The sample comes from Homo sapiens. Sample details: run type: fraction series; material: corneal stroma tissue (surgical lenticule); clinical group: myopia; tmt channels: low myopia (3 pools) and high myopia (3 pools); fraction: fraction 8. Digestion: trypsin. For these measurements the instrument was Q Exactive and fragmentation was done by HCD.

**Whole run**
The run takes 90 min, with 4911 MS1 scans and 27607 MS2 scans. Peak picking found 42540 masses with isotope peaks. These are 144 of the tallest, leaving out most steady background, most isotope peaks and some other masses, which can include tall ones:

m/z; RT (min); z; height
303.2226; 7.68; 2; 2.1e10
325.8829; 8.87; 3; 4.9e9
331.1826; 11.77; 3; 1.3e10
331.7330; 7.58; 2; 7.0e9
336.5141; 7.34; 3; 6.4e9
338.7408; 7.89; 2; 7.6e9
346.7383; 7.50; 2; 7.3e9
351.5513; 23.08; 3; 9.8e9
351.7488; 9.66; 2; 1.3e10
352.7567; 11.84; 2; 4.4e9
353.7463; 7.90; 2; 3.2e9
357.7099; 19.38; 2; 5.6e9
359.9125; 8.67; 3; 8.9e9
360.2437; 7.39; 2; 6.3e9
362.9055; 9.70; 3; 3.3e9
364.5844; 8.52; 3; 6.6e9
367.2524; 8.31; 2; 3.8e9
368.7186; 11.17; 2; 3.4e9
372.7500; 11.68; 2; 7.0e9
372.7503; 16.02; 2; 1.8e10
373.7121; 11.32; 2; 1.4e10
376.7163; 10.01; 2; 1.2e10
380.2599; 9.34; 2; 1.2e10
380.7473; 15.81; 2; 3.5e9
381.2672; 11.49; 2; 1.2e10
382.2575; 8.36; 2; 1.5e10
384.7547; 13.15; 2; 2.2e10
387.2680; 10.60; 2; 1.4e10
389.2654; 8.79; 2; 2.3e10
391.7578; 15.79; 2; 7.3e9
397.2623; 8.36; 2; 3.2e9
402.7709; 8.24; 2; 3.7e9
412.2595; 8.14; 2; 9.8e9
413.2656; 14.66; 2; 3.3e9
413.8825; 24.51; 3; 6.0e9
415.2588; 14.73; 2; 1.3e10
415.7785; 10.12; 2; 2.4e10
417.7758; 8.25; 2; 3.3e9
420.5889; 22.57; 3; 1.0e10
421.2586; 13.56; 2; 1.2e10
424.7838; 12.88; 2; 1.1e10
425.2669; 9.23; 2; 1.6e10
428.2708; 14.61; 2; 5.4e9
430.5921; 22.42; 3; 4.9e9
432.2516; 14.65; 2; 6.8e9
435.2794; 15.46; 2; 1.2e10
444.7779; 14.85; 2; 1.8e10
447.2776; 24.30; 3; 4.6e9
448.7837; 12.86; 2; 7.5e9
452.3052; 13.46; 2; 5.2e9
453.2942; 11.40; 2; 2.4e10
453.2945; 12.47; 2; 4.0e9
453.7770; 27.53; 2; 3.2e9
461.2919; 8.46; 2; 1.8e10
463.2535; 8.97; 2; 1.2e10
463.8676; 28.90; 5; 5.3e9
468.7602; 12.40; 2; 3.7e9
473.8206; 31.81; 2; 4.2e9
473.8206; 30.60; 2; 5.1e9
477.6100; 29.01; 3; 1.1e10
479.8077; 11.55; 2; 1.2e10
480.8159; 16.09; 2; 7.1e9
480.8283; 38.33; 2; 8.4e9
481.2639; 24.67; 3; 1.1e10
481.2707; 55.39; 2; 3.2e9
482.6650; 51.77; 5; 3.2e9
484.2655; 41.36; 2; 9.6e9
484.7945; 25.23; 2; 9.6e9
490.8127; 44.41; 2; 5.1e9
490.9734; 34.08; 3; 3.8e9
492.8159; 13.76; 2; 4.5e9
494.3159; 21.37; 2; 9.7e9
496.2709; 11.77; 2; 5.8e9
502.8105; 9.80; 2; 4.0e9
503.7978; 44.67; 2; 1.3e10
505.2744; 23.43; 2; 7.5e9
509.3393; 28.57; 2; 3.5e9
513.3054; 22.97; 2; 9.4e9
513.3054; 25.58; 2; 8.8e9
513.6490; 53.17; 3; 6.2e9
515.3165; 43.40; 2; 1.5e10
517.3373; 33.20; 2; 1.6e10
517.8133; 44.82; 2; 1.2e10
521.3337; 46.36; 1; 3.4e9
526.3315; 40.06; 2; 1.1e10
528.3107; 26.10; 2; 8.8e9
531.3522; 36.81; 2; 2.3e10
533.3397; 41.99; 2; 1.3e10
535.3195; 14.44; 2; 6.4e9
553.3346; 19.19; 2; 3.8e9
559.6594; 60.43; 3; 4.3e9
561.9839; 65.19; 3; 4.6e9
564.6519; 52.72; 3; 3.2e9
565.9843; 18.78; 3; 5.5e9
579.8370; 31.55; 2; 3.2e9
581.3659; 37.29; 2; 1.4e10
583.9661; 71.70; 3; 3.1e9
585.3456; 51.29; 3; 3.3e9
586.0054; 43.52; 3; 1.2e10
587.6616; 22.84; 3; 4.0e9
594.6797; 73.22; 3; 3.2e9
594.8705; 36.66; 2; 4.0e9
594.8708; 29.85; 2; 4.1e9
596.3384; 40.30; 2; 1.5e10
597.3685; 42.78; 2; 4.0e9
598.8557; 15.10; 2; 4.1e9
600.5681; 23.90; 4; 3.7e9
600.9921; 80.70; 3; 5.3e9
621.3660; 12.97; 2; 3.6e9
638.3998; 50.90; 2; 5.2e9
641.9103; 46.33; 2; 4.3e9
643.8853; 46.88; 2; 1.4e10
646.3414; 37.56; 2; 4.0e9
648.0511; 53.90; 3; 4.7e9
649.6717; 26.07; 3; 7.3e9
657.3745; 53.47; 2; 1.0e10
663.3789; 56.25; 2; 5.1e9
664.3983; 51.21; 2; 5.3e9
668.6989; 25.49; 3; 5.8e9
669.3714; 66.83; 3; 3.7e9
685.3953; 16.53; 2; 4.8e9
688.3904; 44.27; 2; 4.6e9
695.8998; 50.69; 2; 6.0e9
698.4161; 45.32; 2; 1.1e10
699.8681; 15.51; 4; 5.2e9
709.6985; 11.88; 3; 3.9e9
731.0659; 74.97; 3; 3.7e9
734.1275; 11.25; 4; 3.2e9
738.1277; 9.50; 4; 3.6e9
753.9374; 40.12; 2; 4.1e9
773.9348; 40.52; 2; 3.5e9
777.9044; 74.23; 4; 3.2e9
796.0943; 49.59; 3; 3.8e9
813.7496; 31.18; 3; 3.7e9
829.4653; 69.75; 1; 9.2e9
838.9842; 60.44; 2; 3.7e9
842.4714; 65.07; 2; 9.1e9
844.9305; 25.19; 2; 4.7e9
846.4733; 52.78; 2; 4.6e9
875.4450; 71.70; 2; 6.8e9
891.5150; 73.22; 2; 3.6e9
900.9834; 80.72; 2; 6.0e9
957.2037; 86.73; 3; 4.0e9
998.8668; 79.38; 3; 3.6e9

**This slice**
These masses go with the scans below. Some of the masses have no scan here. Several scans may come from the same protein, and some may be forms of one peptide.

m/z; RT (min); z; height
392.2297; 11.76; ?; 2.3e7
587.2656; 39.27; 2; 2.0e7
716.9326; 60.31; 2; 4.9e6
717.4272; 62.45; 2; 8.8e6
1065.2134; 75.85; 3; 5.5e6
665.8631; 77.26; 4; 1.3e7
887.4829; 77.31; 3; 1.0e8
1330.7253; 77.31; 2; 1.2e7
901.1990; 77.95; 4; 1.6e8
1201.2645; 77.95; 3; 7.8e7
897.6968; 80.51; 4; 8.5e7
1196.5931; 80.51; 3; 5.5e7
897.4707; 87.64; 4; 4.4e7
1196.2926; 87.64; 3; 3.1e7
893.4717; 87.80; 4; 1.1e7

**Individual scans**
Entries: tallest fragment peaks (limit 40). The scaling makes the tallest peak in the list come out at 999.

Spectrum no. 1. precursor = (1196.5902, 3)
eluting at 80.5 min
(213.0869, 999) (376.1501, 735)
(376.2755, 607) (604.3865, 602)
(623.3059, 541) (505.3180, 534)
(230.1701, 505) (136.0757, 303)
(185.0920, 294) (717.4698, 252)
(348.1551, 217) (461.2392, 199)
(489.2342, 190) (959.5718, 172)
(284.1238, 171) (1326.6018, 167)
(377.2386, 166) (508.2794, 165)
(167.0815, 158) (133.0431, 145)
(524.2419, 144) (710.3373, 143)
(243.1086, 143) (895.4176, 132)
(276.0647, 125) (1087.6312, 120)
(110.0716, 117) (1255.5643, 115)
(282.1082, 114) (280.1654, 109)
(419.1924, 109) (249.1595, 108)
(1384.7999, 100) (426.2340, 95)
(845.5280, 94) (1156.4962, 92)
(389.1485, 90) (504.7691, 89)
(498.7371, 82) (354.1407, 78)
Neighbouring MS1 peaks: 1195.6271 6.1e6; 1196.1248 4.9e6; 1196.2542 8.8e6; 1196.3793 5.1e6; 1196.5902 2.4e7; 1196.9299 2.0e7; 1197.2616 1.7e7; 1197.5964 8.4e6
Best hit: [TMT6plex]-FMN[Deamidated]SGQTC[Carbamidomethyl]VAPDYILC[Carbamidomethyl]DPSIQNQIVEK[TMT6plex] isolated at M+1 (0.90)
Explained peaks:
- 376.28: y1
- 505.32: y2
- 604.39: y3
- 717.47: y4
- 845.53: y5
- 959.57: y6
- 1087.63: y7
- 1384.80: y10
- 377.24: b1
- 508.28: b2
- 623.31: b3
- 710.34: b4
- 895.42: b6
- 1156.50: b8
- 1255.56: b9
- 1326.60: b10
- 167.08: int PS-18
- 185.09: int PS
- 213.09: int PD
- 243.11: int QN
- 276.06: int C[Carbamidomethyl]D
- 284.12: int APD
- 376.15: int PDY
- 389.15: int LC[Carbamidomethyl]D
- 426.23: int PSIQ
- 489.23: int PDYI
- 133.04: imm. C(cam)
- 136.08: imm. Y
- 230.17: whole tag

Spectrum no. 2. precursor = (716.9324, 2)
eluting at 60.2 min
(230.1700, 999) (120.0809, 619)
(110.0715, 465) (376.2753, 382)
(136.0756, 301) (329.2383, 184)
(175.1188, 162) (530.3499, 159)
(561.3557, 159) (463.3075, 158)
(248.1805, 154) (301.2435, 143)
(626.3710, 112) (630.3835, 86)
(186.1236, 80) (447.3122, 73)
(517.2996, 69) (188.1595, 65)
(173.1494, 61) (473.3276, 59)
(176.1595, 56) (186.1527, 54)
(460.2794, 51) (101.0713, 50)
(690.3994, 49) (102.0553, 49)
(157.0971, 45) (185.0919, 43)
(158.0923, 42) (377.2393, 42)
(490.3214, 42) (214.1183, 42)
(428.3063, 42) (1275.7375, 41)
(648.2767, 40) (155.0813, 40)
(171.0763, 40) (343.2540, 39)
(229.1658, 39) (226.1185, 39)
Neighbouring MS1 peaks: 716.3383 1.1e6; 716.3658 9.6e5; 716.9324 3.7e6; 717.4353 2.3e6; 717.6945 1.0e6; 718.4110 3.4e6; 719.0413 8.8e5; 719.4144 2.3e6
Best hit: [TMT6plex]-VMGLIEGQK[TMT6plex] (0.99)
Explained peaks:
- 376.28: y1
- 561.36: y3
- 690.40: y4
- 329.24: b1
- 460.28: b2
- 517.30: b3
- 630.38: b4
- 301.24: a1
- 101.07: imm. Q
- 102.06: imm. E
- 230.17: whole tag

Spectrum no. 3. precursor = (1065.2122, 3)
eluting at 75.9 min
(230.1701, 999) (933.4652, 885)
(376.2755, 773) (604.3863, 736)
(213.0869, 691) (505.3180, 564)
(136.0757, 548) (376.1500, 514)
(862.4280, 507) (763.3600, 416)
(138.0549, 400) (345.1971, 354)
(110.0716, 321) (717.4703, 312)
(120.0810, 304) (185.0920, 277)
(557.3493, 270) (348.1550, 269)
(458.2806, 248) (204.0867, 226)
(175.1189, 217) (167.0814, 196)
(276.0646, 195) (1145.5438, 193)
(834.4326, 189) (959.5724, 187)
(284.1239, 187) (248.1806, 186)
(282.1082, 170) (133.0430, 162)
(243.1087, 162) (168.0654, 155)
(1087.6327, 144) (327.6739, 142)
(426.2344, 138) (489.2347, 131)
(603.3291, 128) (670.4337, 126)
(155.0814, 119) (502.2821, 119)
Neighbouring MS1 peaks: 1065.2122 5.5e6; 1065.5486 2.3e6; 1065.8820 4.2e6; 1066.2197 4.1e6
Best hit: [TMT6plex]-SGQTC[Carbamidomethyl]VAPDYILC[Carbamidomethyl]DPSIQNQIVEK[TMT6plex] (0.99)
Explained peaks:
- 376.28: y1
- 505.32: y2
- 604.39: y3
- 717.47: y4
- 959.57: y6
- 1087.63: y7
- 502.28: b3
- 603.33: b4
- 763.36: b5
- 862.43: b6
- 933.47: b7
- 1145.54: b9
- 834.43: a6
- 167.08: int PS-18
- 185.09: int PS
- 213.09: int PD
- 243.11: int QN
- 276.06: int C[Carbamidomethyl]D
- 284.12: int APD
- 376.15: int PDY
- 426.23: int PSIQ
- 489.23: int PDYI
- 133.04: imm. C(cam)
- 136.08: imm. Y
- 230.17: whole tag

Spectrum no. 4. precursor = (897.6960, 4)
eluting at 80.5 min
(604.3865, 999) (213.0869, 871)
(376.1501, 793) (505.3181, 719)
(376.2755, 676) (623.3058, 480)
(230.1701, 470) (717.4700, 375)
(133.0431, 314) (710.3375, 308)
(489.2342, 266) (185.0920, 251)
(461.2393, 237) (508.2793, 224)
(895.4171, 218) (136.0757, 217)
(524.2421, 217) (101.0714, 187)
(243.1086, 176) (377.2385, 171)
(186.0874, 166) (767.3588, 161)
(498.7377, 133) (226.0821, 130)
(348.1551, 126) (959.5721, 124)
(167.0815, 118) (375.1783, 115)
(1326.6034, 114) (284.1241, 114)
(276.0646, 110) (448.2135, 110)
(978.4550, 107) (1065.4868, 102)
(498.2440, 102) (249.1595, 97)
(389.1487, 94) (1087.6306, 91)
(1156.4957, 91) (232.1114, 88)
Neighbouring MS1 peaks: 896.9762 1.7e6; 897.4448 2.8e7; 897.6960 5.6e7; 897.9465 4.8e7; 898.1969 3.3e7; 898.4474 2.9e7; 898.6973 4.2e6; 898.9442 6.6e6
Best hit: [TMT6plex]-FMN[Deamidated]SGQTC[Carbamidomethyl]VAPDYILC[Carbamidomethyl]DPSIQNQIVEK[TMT6plex] isolated at M+1 (0.90)
Explained peaks:
- 376.28: y1
- 505.32: y2
- 604.39: y3
- 717.47: y4
- 959.57: y6
- 1087.63: y7
- 377.24: b1
- 508.28: b2
- 623.31: b3
- 710.34: b4
- 767.36: b5
- 895.42: b6
- 1156.50: b8
- 1326.60: b10
- 978.46: b7-18
- 167.08: int PS-18
- 185.09: int PS
- 186.09: int GQ
- 213.09: int PD
- 243.11: int QN
- 276.06: int C[Carbamidomethyl]D
- 284.12: int APD
- 376.15: int PDY
- 389.15: int LC[Carbamidomethyl]D
- 489.23: int PDYI
- 101.07: imm. Q
- 133.04: imm. C(cam)
- 136.08: imm. Y
- 230.17: whole tag

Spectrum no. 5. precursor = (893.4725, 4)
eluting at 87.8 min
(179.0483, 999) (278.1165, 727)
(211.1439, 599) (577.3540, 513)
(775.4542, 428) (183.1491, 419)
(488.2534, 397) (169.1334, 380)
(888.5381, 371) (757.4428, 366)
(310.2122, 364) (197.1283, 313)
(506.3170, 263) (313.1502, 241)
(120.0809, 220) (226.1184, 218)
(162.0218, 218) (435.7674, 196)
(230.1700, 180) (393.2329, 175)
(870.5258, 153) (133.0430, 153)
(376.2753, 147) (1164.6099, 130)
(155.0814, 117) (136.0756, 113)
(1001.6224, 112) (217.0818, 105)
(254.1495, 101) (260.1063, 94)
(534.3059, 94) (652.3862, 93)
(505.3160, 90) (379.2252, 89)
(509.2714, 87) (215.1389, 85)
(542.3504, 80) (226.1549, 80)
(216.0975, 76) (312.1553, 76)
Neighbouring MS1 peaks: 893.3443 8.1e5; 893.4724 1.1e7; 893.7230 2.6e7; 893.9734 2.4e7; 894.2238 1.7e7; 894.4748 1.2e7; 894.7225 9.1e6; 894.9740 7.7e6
Best hit: [TMT6plex]-YIAPTILTDVDPQSPVMQEEIFGPVLPIVC[Carbamidomethyl] (0.90)
Explained peaks:
- 179.05: y1
- 278.12: y2
- 488.25: y4
- 393.23: b1
- 506.32: b2
- 577.35: b3
- 775.45: b5
- 888.54: b6
- 1001.62: b7
- 260.11: y2-18
- 757.44: b5-18
- 870.53: b6-18
- 155.08: int GP
- 169.13: int PV-28
- 183.15: int LP-28
- 197.13: int PV
- 211.14: int LP
- 215.14: int TI
- 216.10: int QS
- 217.08: int TD
- 226.12: int PQ
- 254.15: int GPV
- 310.21: int PVL
- 312.16: int VDP
- 313.15: int PQS
- 509.27: int PQSPV
- 120.08: imm. F
- 133.04: imm. C(cam)
- 136.08: imm. Y
- 230.17: whole tag

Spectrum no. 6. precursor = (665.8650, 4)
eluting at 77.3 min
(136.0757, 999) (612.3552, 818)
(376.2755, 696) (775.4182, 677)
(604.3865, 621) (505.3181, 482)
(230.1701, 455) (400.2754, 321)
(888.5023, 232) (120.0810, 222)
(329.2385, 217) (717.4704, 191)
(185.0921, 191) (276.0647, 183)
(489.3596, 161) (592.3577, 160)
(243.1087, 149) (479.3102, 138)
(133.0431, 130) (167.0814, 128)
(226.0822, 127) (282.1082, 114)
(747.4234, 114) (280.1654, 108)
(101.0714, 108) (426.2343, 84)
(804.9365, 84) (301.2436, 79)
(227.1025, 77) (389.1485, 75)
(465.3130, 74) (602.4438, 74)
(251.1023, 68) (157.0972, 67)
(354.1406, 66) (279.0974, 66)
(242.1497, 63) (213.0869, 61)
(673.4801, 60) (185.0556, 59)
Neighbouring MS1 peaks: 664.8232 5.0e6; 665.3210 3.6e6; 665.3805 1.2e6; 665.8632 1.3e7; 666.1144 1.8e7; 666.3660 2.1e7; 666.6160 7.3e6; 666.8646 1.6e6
Against scan 3, this peptide measures about 533.18 Da lighter. Recurring here: that scan's y1, y2, y3 and y4. Moved by the same mass: that scan's b6 to 329.24 (b1 here), b7 to 400.28 (b2 here), b9 to 612.36 (b4 here).
Best hit: [TMT6plex]-VAPDYILC[Carbamidomethyl]DPSIQNQIVEK[TMT6plex] (0.99)
Explained peaks:
- 376.28: y1
- 505.32: y2
- 604.39: y3
- 717.47: y4
- 329.24: b1
- 400.28: b2
- 612.36: b4
- 775.42: b5
- 888.50: b6
- 301.24: a1
- 747.42: a5
- 157.10: int PS-28
- 167.08: int PS-18
- 185.09: int PS
- 213.09: int PD
- 242.15: int IQ
- 243.11: int QN
- 251.10: int DY-28
- 276.06: int C[Carbamidomethyl]D
- 279.10: int DY
- 389.15: int LC[Carbamidomethyl]D
- 426.23: int PSIQ
- 101.07: imm. Q
- 133.04: imm. C(cam)
- 136.08: imm. Y
- 230.17: whole tag

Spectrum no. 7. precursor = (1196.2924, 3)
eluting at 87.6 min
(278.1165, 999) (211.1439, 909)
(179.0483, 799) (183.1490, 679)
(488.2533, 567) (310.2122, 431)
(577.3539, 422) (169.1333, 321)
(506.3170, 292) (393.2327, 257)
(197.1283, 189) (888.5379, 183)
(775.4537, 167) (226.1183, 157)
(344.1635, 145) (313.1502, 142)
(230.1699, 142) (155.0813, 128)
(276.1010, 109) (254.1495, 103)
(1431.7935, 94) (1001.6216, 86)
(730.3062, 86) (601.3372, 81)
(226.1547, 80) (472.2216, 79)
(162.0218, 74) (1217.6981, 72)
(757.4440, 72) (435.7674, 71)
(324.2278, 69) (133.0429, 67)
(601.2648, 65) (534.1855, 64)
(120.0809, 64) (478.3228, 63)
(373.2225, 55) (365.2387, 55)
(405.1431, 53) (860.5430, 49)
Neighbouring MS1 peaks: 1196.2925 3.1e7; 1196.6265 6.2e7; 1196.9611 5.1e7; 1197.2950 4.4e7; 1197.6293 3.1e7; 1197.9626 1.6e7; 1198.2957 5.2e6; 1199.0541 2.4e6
Best hit: [TMT6plex]-YIAPTILTDVDPQSPVM[Oxidation]QEEIFGPVLPIVC[Carbamidomethyl] (0.40); [TMT6plex]-YIAPTILTDVDP[Oxidation]QSPVMQEEIFGPVLPIVC[Carbamidomethyl] (0.15); [TMT6plex]-YIAPTILTDVDPQSP[Oxidation]VMQEEIFGPVLPIVC[Carbamidomethyl] (0.15); [TMT6plex]-YIAPTILTDVDPQSPVMQEEIFGP[Oxidation]VLPIVC[Carbamidomethyl] (0.15)
These differ only in where the modification sits.
Explained peaks (top candidate):
- 179.05: y1
- 278.12: y2
- 488.25: y4
- 601.34: y5
- 393.23: b1
- 506.32: b2
- 577.35: b3
- 775.45: b5
- 888.54: b6
- 1001.62: b7
- 1217.70: b9
- 1431.79: b11
- 757.44: b5-18
- 365.24: a1
- 478.32: a2
- 860.54: a6
- 155.08: int GP
- 169.13: int PV-28
- 183.15: int LP-28
- 197.13: int PV
- 211.14: int LP
- 226.12: int PQ
- 254.15: int GPV
- 276.10: int M[Oxidation]Q
- 310.21: int PVL
- 313.15: int PQS
- 324.23: int LPI
- 344.16: int PVM[Oxidation]
- 405.14: int M[Oxidation]QE
- 472.22: int PVM[Oxidation]Q
- 534.19: int M[Oxidation]QEE
- 601.26: int PVM[Oxidation]QE
- 730.31: int PVM[Oxidation]QEE
- 120.08: imm. F
- 133.04: imm. C(cam)
- 230.17: whole tag

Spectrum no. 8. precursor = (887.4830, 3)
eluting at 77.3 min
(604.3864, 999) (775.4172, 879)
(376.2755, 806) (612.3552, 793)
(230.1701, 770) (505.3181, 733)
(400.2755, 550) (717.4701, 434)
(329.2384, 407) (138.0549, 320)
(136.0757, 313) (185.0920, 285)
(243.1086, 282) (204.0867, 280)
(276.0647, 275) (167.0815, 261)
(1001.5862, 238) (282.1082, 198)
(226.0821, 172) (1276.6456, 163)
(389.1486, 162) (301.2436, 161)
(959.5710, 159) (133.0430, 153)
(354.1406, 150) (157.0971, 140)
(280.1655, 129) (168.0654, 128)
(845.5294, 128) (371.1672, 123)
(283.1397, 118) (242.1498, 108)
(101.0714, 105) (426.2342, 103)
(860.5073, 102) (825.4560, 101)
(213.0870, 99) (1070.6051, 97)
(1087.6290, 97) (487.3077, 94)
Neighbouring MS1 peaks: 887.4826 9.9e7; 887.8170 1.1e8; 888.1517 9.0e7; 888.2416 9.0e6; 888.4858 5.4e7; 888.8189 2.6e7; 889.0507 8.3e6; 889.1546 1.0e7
Same neutral mass as scan 6, in a different charge state and at about the same time. The peaks in common include that scan's b1, b2, b4, b5, y1, y2, y3 and y4.
Best hit: [TMT6plex]-VAPDYILC[Carbamidomethyl]DPSIQNQIVEK[TMT6plex] (0.99)
Explained peaks:
- 376.28: y1
- 505.32: y2
- 604.39: y3
- 717.47: y4
- 845.53: y5
- 959.57: y6
- 1087.63: y7
- 329.24: b1
- 400.28: b2
- 612.36: b4
- 775.42: b5
- 1001.59: b7
- 1276.65: b9
- 487.31: y2-18
- 1070.61: y7-17
- 301.24: a1
- 157.10: int PS-28
- 167.08: int PS-18
- 185.09: int PS
- 213.09: int PD
- 242.15: int IQ
- 243.11: int QN
- 276.06: int C[Carbamidomethyl]D
- 371.17: int QNQ
- 389.15: int LC[Carbamidomethyl]D
- 426.23: int PSIQ
- 101.07: imm. Q
- 133.04: imm. C(cam)
- 136.08: imm. Y
- 230.17: whole tag

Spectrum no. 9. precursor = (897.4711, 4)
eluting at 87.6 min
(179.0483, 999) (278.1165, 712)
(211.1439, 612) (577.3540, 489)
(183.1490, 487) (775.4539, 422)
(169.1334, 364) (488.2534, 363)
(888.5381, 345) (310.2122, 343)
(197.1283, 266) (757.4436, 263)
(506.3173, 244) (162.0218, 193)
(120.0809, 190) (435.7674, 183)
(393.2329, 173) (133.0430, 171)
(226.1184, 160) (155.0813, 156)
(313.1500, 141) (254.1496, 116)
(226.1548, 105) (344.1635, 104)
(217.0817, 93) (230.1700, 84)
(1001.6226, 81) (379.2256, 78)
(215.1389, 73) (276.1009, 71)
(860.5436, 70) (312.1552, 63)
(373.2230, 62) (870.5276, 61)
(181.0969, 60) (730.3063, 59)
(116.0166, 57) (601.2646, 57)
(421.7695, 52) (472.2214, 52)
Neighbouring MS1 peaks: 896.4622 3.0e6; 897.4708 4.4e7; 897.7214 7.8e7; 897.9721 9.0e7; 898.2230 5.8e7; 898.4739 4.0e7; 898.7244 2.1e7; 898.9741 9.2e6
Best hit: [TMT6plex]-YIAPTILTDVDPQSPVM[Oxidation]QEEIFGPVLPIVC[Carbamidomethyl] (0.40); [TMT6plex]-YIAPTILTDVDP[Oxidation]QSPVMQEEIFGPVLPIVC[Carbamidomethyl] (0.15); [TMT6plex]-YIAPTILTDVDPQSP[Oxidation]VMQEEIFGPVLPIVC[Carbamidomethyl] (0.15); [TMT6plex]-YIAPTILTDVDPQSPVMQEEIFGP[Oxidation]VLPIVC[Carbamidomethyl] (0.15)
These differ only in where the modification sits.
Explained peaks (top candidate):
- 179.05: y1
- 278.12: y2
- 488.25: y4
- 393.23: b1
- 506.32: b2
- 577.35: b3
- 775.45: b5
- 888.54: b6
- 1001.62: b7
- 757.44: b5-18
- 870.53: b6-18
- 860.54: a6
- 155.08: int GP
- 169.13: int PV-28
- 183.15: int LP-28
- 197.13: int PV
- 211.14: int LP
- 215.14: int TI
- 217.08: int TD
- 226.12: int PQ
- 254.15: int GPV
- 276.10: int M[Oxidation]Q
- 310.21: int PVL
- 312.16: int VDP
- 313.15: int PQS
- 344.16: int PVM[Oxidation]
- 472.22: int PVM[Oxidation]Q
- 601.26: int PVM[Oxidation]QE
- 730.31: int PVM[Oxidation]QEE
- 120.08: imm. F
- 133.04: imm. C(cam)
- 230.17: whole tag

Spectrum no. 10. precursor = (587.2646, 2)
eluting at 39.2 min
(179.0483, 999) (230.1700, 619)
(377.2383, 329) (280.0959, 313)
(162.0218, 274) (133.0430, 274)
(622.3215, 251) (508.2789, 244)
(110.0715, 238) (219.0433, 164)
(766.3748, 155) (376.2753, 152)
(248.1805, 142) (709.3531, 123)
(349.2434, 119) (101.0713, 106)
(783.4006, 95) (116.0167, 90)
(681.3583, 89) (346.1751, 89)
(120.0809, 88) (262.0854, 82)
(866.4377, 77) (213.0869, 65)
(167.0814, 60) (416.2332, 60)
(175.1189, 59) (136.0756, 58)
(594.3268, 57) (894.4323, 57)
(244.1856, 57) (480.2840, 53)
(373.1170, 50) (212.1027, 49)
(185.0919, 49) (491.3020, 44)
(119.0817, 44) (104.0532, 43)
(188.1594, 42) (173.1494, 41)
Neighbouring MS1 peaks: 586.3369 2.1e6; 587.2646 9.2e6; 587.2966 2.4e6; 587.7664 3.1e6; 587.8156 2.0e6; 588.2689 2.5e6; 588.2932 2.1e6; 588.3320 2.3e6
Best hit: [TMT6plex]-FMNSGQTC[Carbamidomethyl] (0.99)
Explained peaks:
- 179.05: y1
- 280.10: y2
- 377.24: b1
- 508.28: b2
- 622.32: b3
- 709.35: b4
- 766.37: b5
- 894.43: b6
- 262.09: y2-18
- 349.24: a1
- 480.28: a2
- 594.33: a3
- 681.36: a4
- 866.44: a6
- 101.07: imm. Q
- 104.05: imm. M
- 120.08: imm. F
- 133.04: imm. C(cam)
- 230.17: whole tag

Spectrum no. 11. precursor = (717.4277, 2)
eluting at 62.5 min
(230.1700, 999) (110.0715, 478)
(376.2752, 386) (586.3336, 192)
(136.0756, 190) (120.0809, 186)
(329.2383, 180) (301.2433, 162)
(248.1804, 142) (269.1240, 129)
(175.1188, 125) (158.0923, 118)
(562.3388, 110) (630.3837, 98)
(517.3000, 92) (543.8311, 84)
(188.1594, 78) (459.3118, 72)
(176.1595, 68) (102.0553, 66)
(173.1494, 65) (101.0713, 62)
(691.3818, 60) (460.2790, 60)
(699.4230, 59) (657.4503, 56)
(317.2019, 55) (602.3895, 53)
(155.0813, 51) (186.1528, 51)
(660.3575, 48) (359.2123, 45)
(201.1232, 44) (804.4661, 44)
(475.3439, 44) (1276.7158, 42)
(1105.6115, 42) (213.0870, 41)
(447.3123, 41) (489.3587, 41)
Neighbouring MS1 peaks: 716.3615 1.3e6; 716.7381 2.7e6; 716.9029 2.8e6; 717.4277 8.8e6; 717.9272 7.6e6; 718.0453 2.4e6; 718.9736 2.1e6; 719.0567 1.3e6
Against scan 2, the neutral mass is about 0.99 Da heavier. Shared peaks include scan 2's b1, b2, b3, b4 and y1. Shifted by that mass: scan 2's y3 to 562.34, y4 to 691.38.
Best hit: [TMT6plex]-VMGLIEGQ[Deamidated]K[TMT6plex] (0.98)
Explained peaks:
- 376.28: y1
- 562.34: y3
- 691.38: y4
- 804.47: y5
- 1105.61: y8
- 329.24: b1
- 460.28: b2
- 517.30: b3
- 630.38: b4
- 301.24: a1
- 602.39: a4
- 102.06: imm. E
- 230.17: whole tag

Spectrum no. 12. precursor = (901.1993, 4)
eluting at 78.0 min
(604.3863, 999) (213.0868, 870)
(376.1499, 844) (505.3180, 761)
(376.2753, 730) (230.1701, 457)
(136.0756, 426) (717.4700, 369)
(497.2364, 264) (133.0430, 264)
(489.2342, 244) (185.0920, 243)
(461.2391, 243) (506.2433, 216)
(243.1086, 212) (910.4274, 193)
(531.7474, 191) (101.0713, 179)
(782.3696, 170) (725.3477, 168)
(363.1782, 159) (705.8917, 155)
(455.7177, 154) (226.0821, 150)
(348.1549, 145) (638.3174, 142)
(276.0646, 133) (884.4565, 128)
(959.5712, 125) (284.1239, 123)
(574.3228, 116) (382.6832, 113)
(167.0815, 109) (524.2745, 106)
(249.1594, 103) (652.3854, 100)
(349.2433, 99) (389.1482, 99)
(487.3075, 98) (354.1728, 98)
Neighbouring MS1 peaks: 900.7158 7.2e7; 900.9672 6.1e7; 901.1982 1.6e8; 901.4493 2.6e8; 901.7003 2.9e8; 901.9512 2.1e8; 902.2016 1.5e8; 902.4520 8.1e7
Compared with scan 3, the neutral mass is about 408.15 Da heavier. The peaks in common include scan 3's y1, y2, y3, y4 and y6. Moved by the same mass: that scan's b3 to 910.43 (b6 here).
Best hit: [TMT6plex]-FM[Oxidation]NSGQTC[Carbamidomethyl]VAPDYILC[Carbamidomethyl]DPSIQNQIVEK[TMT6plex] (0.90)
Explained peaks:
- 376.28: y1
- 505.32: y2
- 604.39: y3
- 717.47: y4
- 959.57: y6
- 524.27: b2
- 638.32: b3
- 725.35: b4
- 782.37: b5
- 910.43: b6
- 487.31: y2-18
- 349.24: a1
- 167.08: int PS-18
- 185.09: int PS
- 213.09: int PD
- 243.11: int QN
- 276.06: int C[Carbamidomethyl]D
- 284.12: int APD
- 376.15: int PDY
- 389.15: int LC[Carbamidomethyl]D
- 489.23: int PDYI
- 101.07: imm. Q
- 133.04: imm. C(cam)
- 136.08: imm. Y
- 230.17: whole tag

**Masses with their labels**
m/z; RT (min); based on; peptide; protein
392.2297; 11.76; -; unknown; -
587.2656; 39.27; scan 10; [TMT6plex]-FMNSGQTC[Carbamidomethyl]; ALDH3A1
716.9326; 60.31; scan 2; [TMT6plex]-VMGLIEGQK[TMT6plex]; ALDH3A1
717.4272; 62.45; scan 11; [TMT6plex]-VMGLIEGQ[Deamidated]K[TMT6plex]; ALDH3A1
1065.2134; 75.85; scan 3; [TMT6plex]-SGQTC[Carbamidomethyl]VAPDYILC[Carbamidomethyl]DPSIQNQIVEK[TMT6plex]; ALDH3A1
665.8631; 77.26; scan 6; [TMT6plex]-VAPDYILC[Carbamidomethyl]DPSIQNQIVEK[TMT6plex]; ALDH3A1
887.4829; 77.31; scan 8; [TMT6plex]-VAPDYILC[Carbamidomethyl]DPSIQNQIVEK[TMT6plex]; ALDH3A1
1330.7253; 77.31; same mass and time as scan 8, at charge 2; [TMT6plex]-VAPDYILC[Carbamidomethyl]DPSIQNQIVEK[TMT6plex]; ALDH3A1
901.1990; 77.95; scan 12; [TMT6plex]-FM[Oxidation]NSGQTC[Carbamidomethyl]VAPDYILC[Carbamidomethyl]DPSIQNQIVEK[TMT6plex]; ALDH3A1
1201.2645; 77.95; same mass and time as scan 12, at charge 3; [TMT6plex]-FM[Oxidation]NSGQTC[Carbamidomethyl]VAPDYILC[Carbamidomethyl]DPSIQNQIVEK[TMT6plex]; ALDH3A1
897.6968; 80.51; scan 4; [TMT6plex]-FMN[Deamidated]SGQTC[Carbamidomethyl]VAPDYILC[Carbamidomethyl]DPSIQNQIVEK[TMT6plex] isolated at M+1; ALDH3A1
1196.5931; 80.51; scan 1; [TMT6plex]-FMN[Deamidated]SGQTC[Carbamidomethyl]VAPDYILC[Carbamidomethyl]DPSIQNQIVEK[TMT6plex] isolated at M+1; ALDH3A1
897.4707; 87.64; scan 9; [TMT6plex]-YIAPTILTDVDPQSPVM[Oxidation]QEEIFGPVLPIVC[Carbamidomethyl] (site uncertain); ALDH3A1
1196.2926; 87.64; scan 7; [TMT6plex]-YIAPTILTDVDPQSPVM[Oxidation]QEEIFGPVLPIVC[Carbamidomethyl] (site uncertain); ALDH3A1
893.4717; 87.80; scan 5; [TMT6plex]-YIAPTILTDVDPQSPVMQEEIFGPVLPIVC[Carbamidomethyl]; ALDH3A1

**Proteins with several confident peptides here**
- Scans 1, 2, 3, 4, 5, 6, 7, 8, 9, 10, 11 and 12: 6 peptides of Aldehyde dehydrogenase, dimeric NADP-preferring (ALDH3A1, P30838). These scans cover residues 237-263, 294-302 and 315-344 of its 453 residues.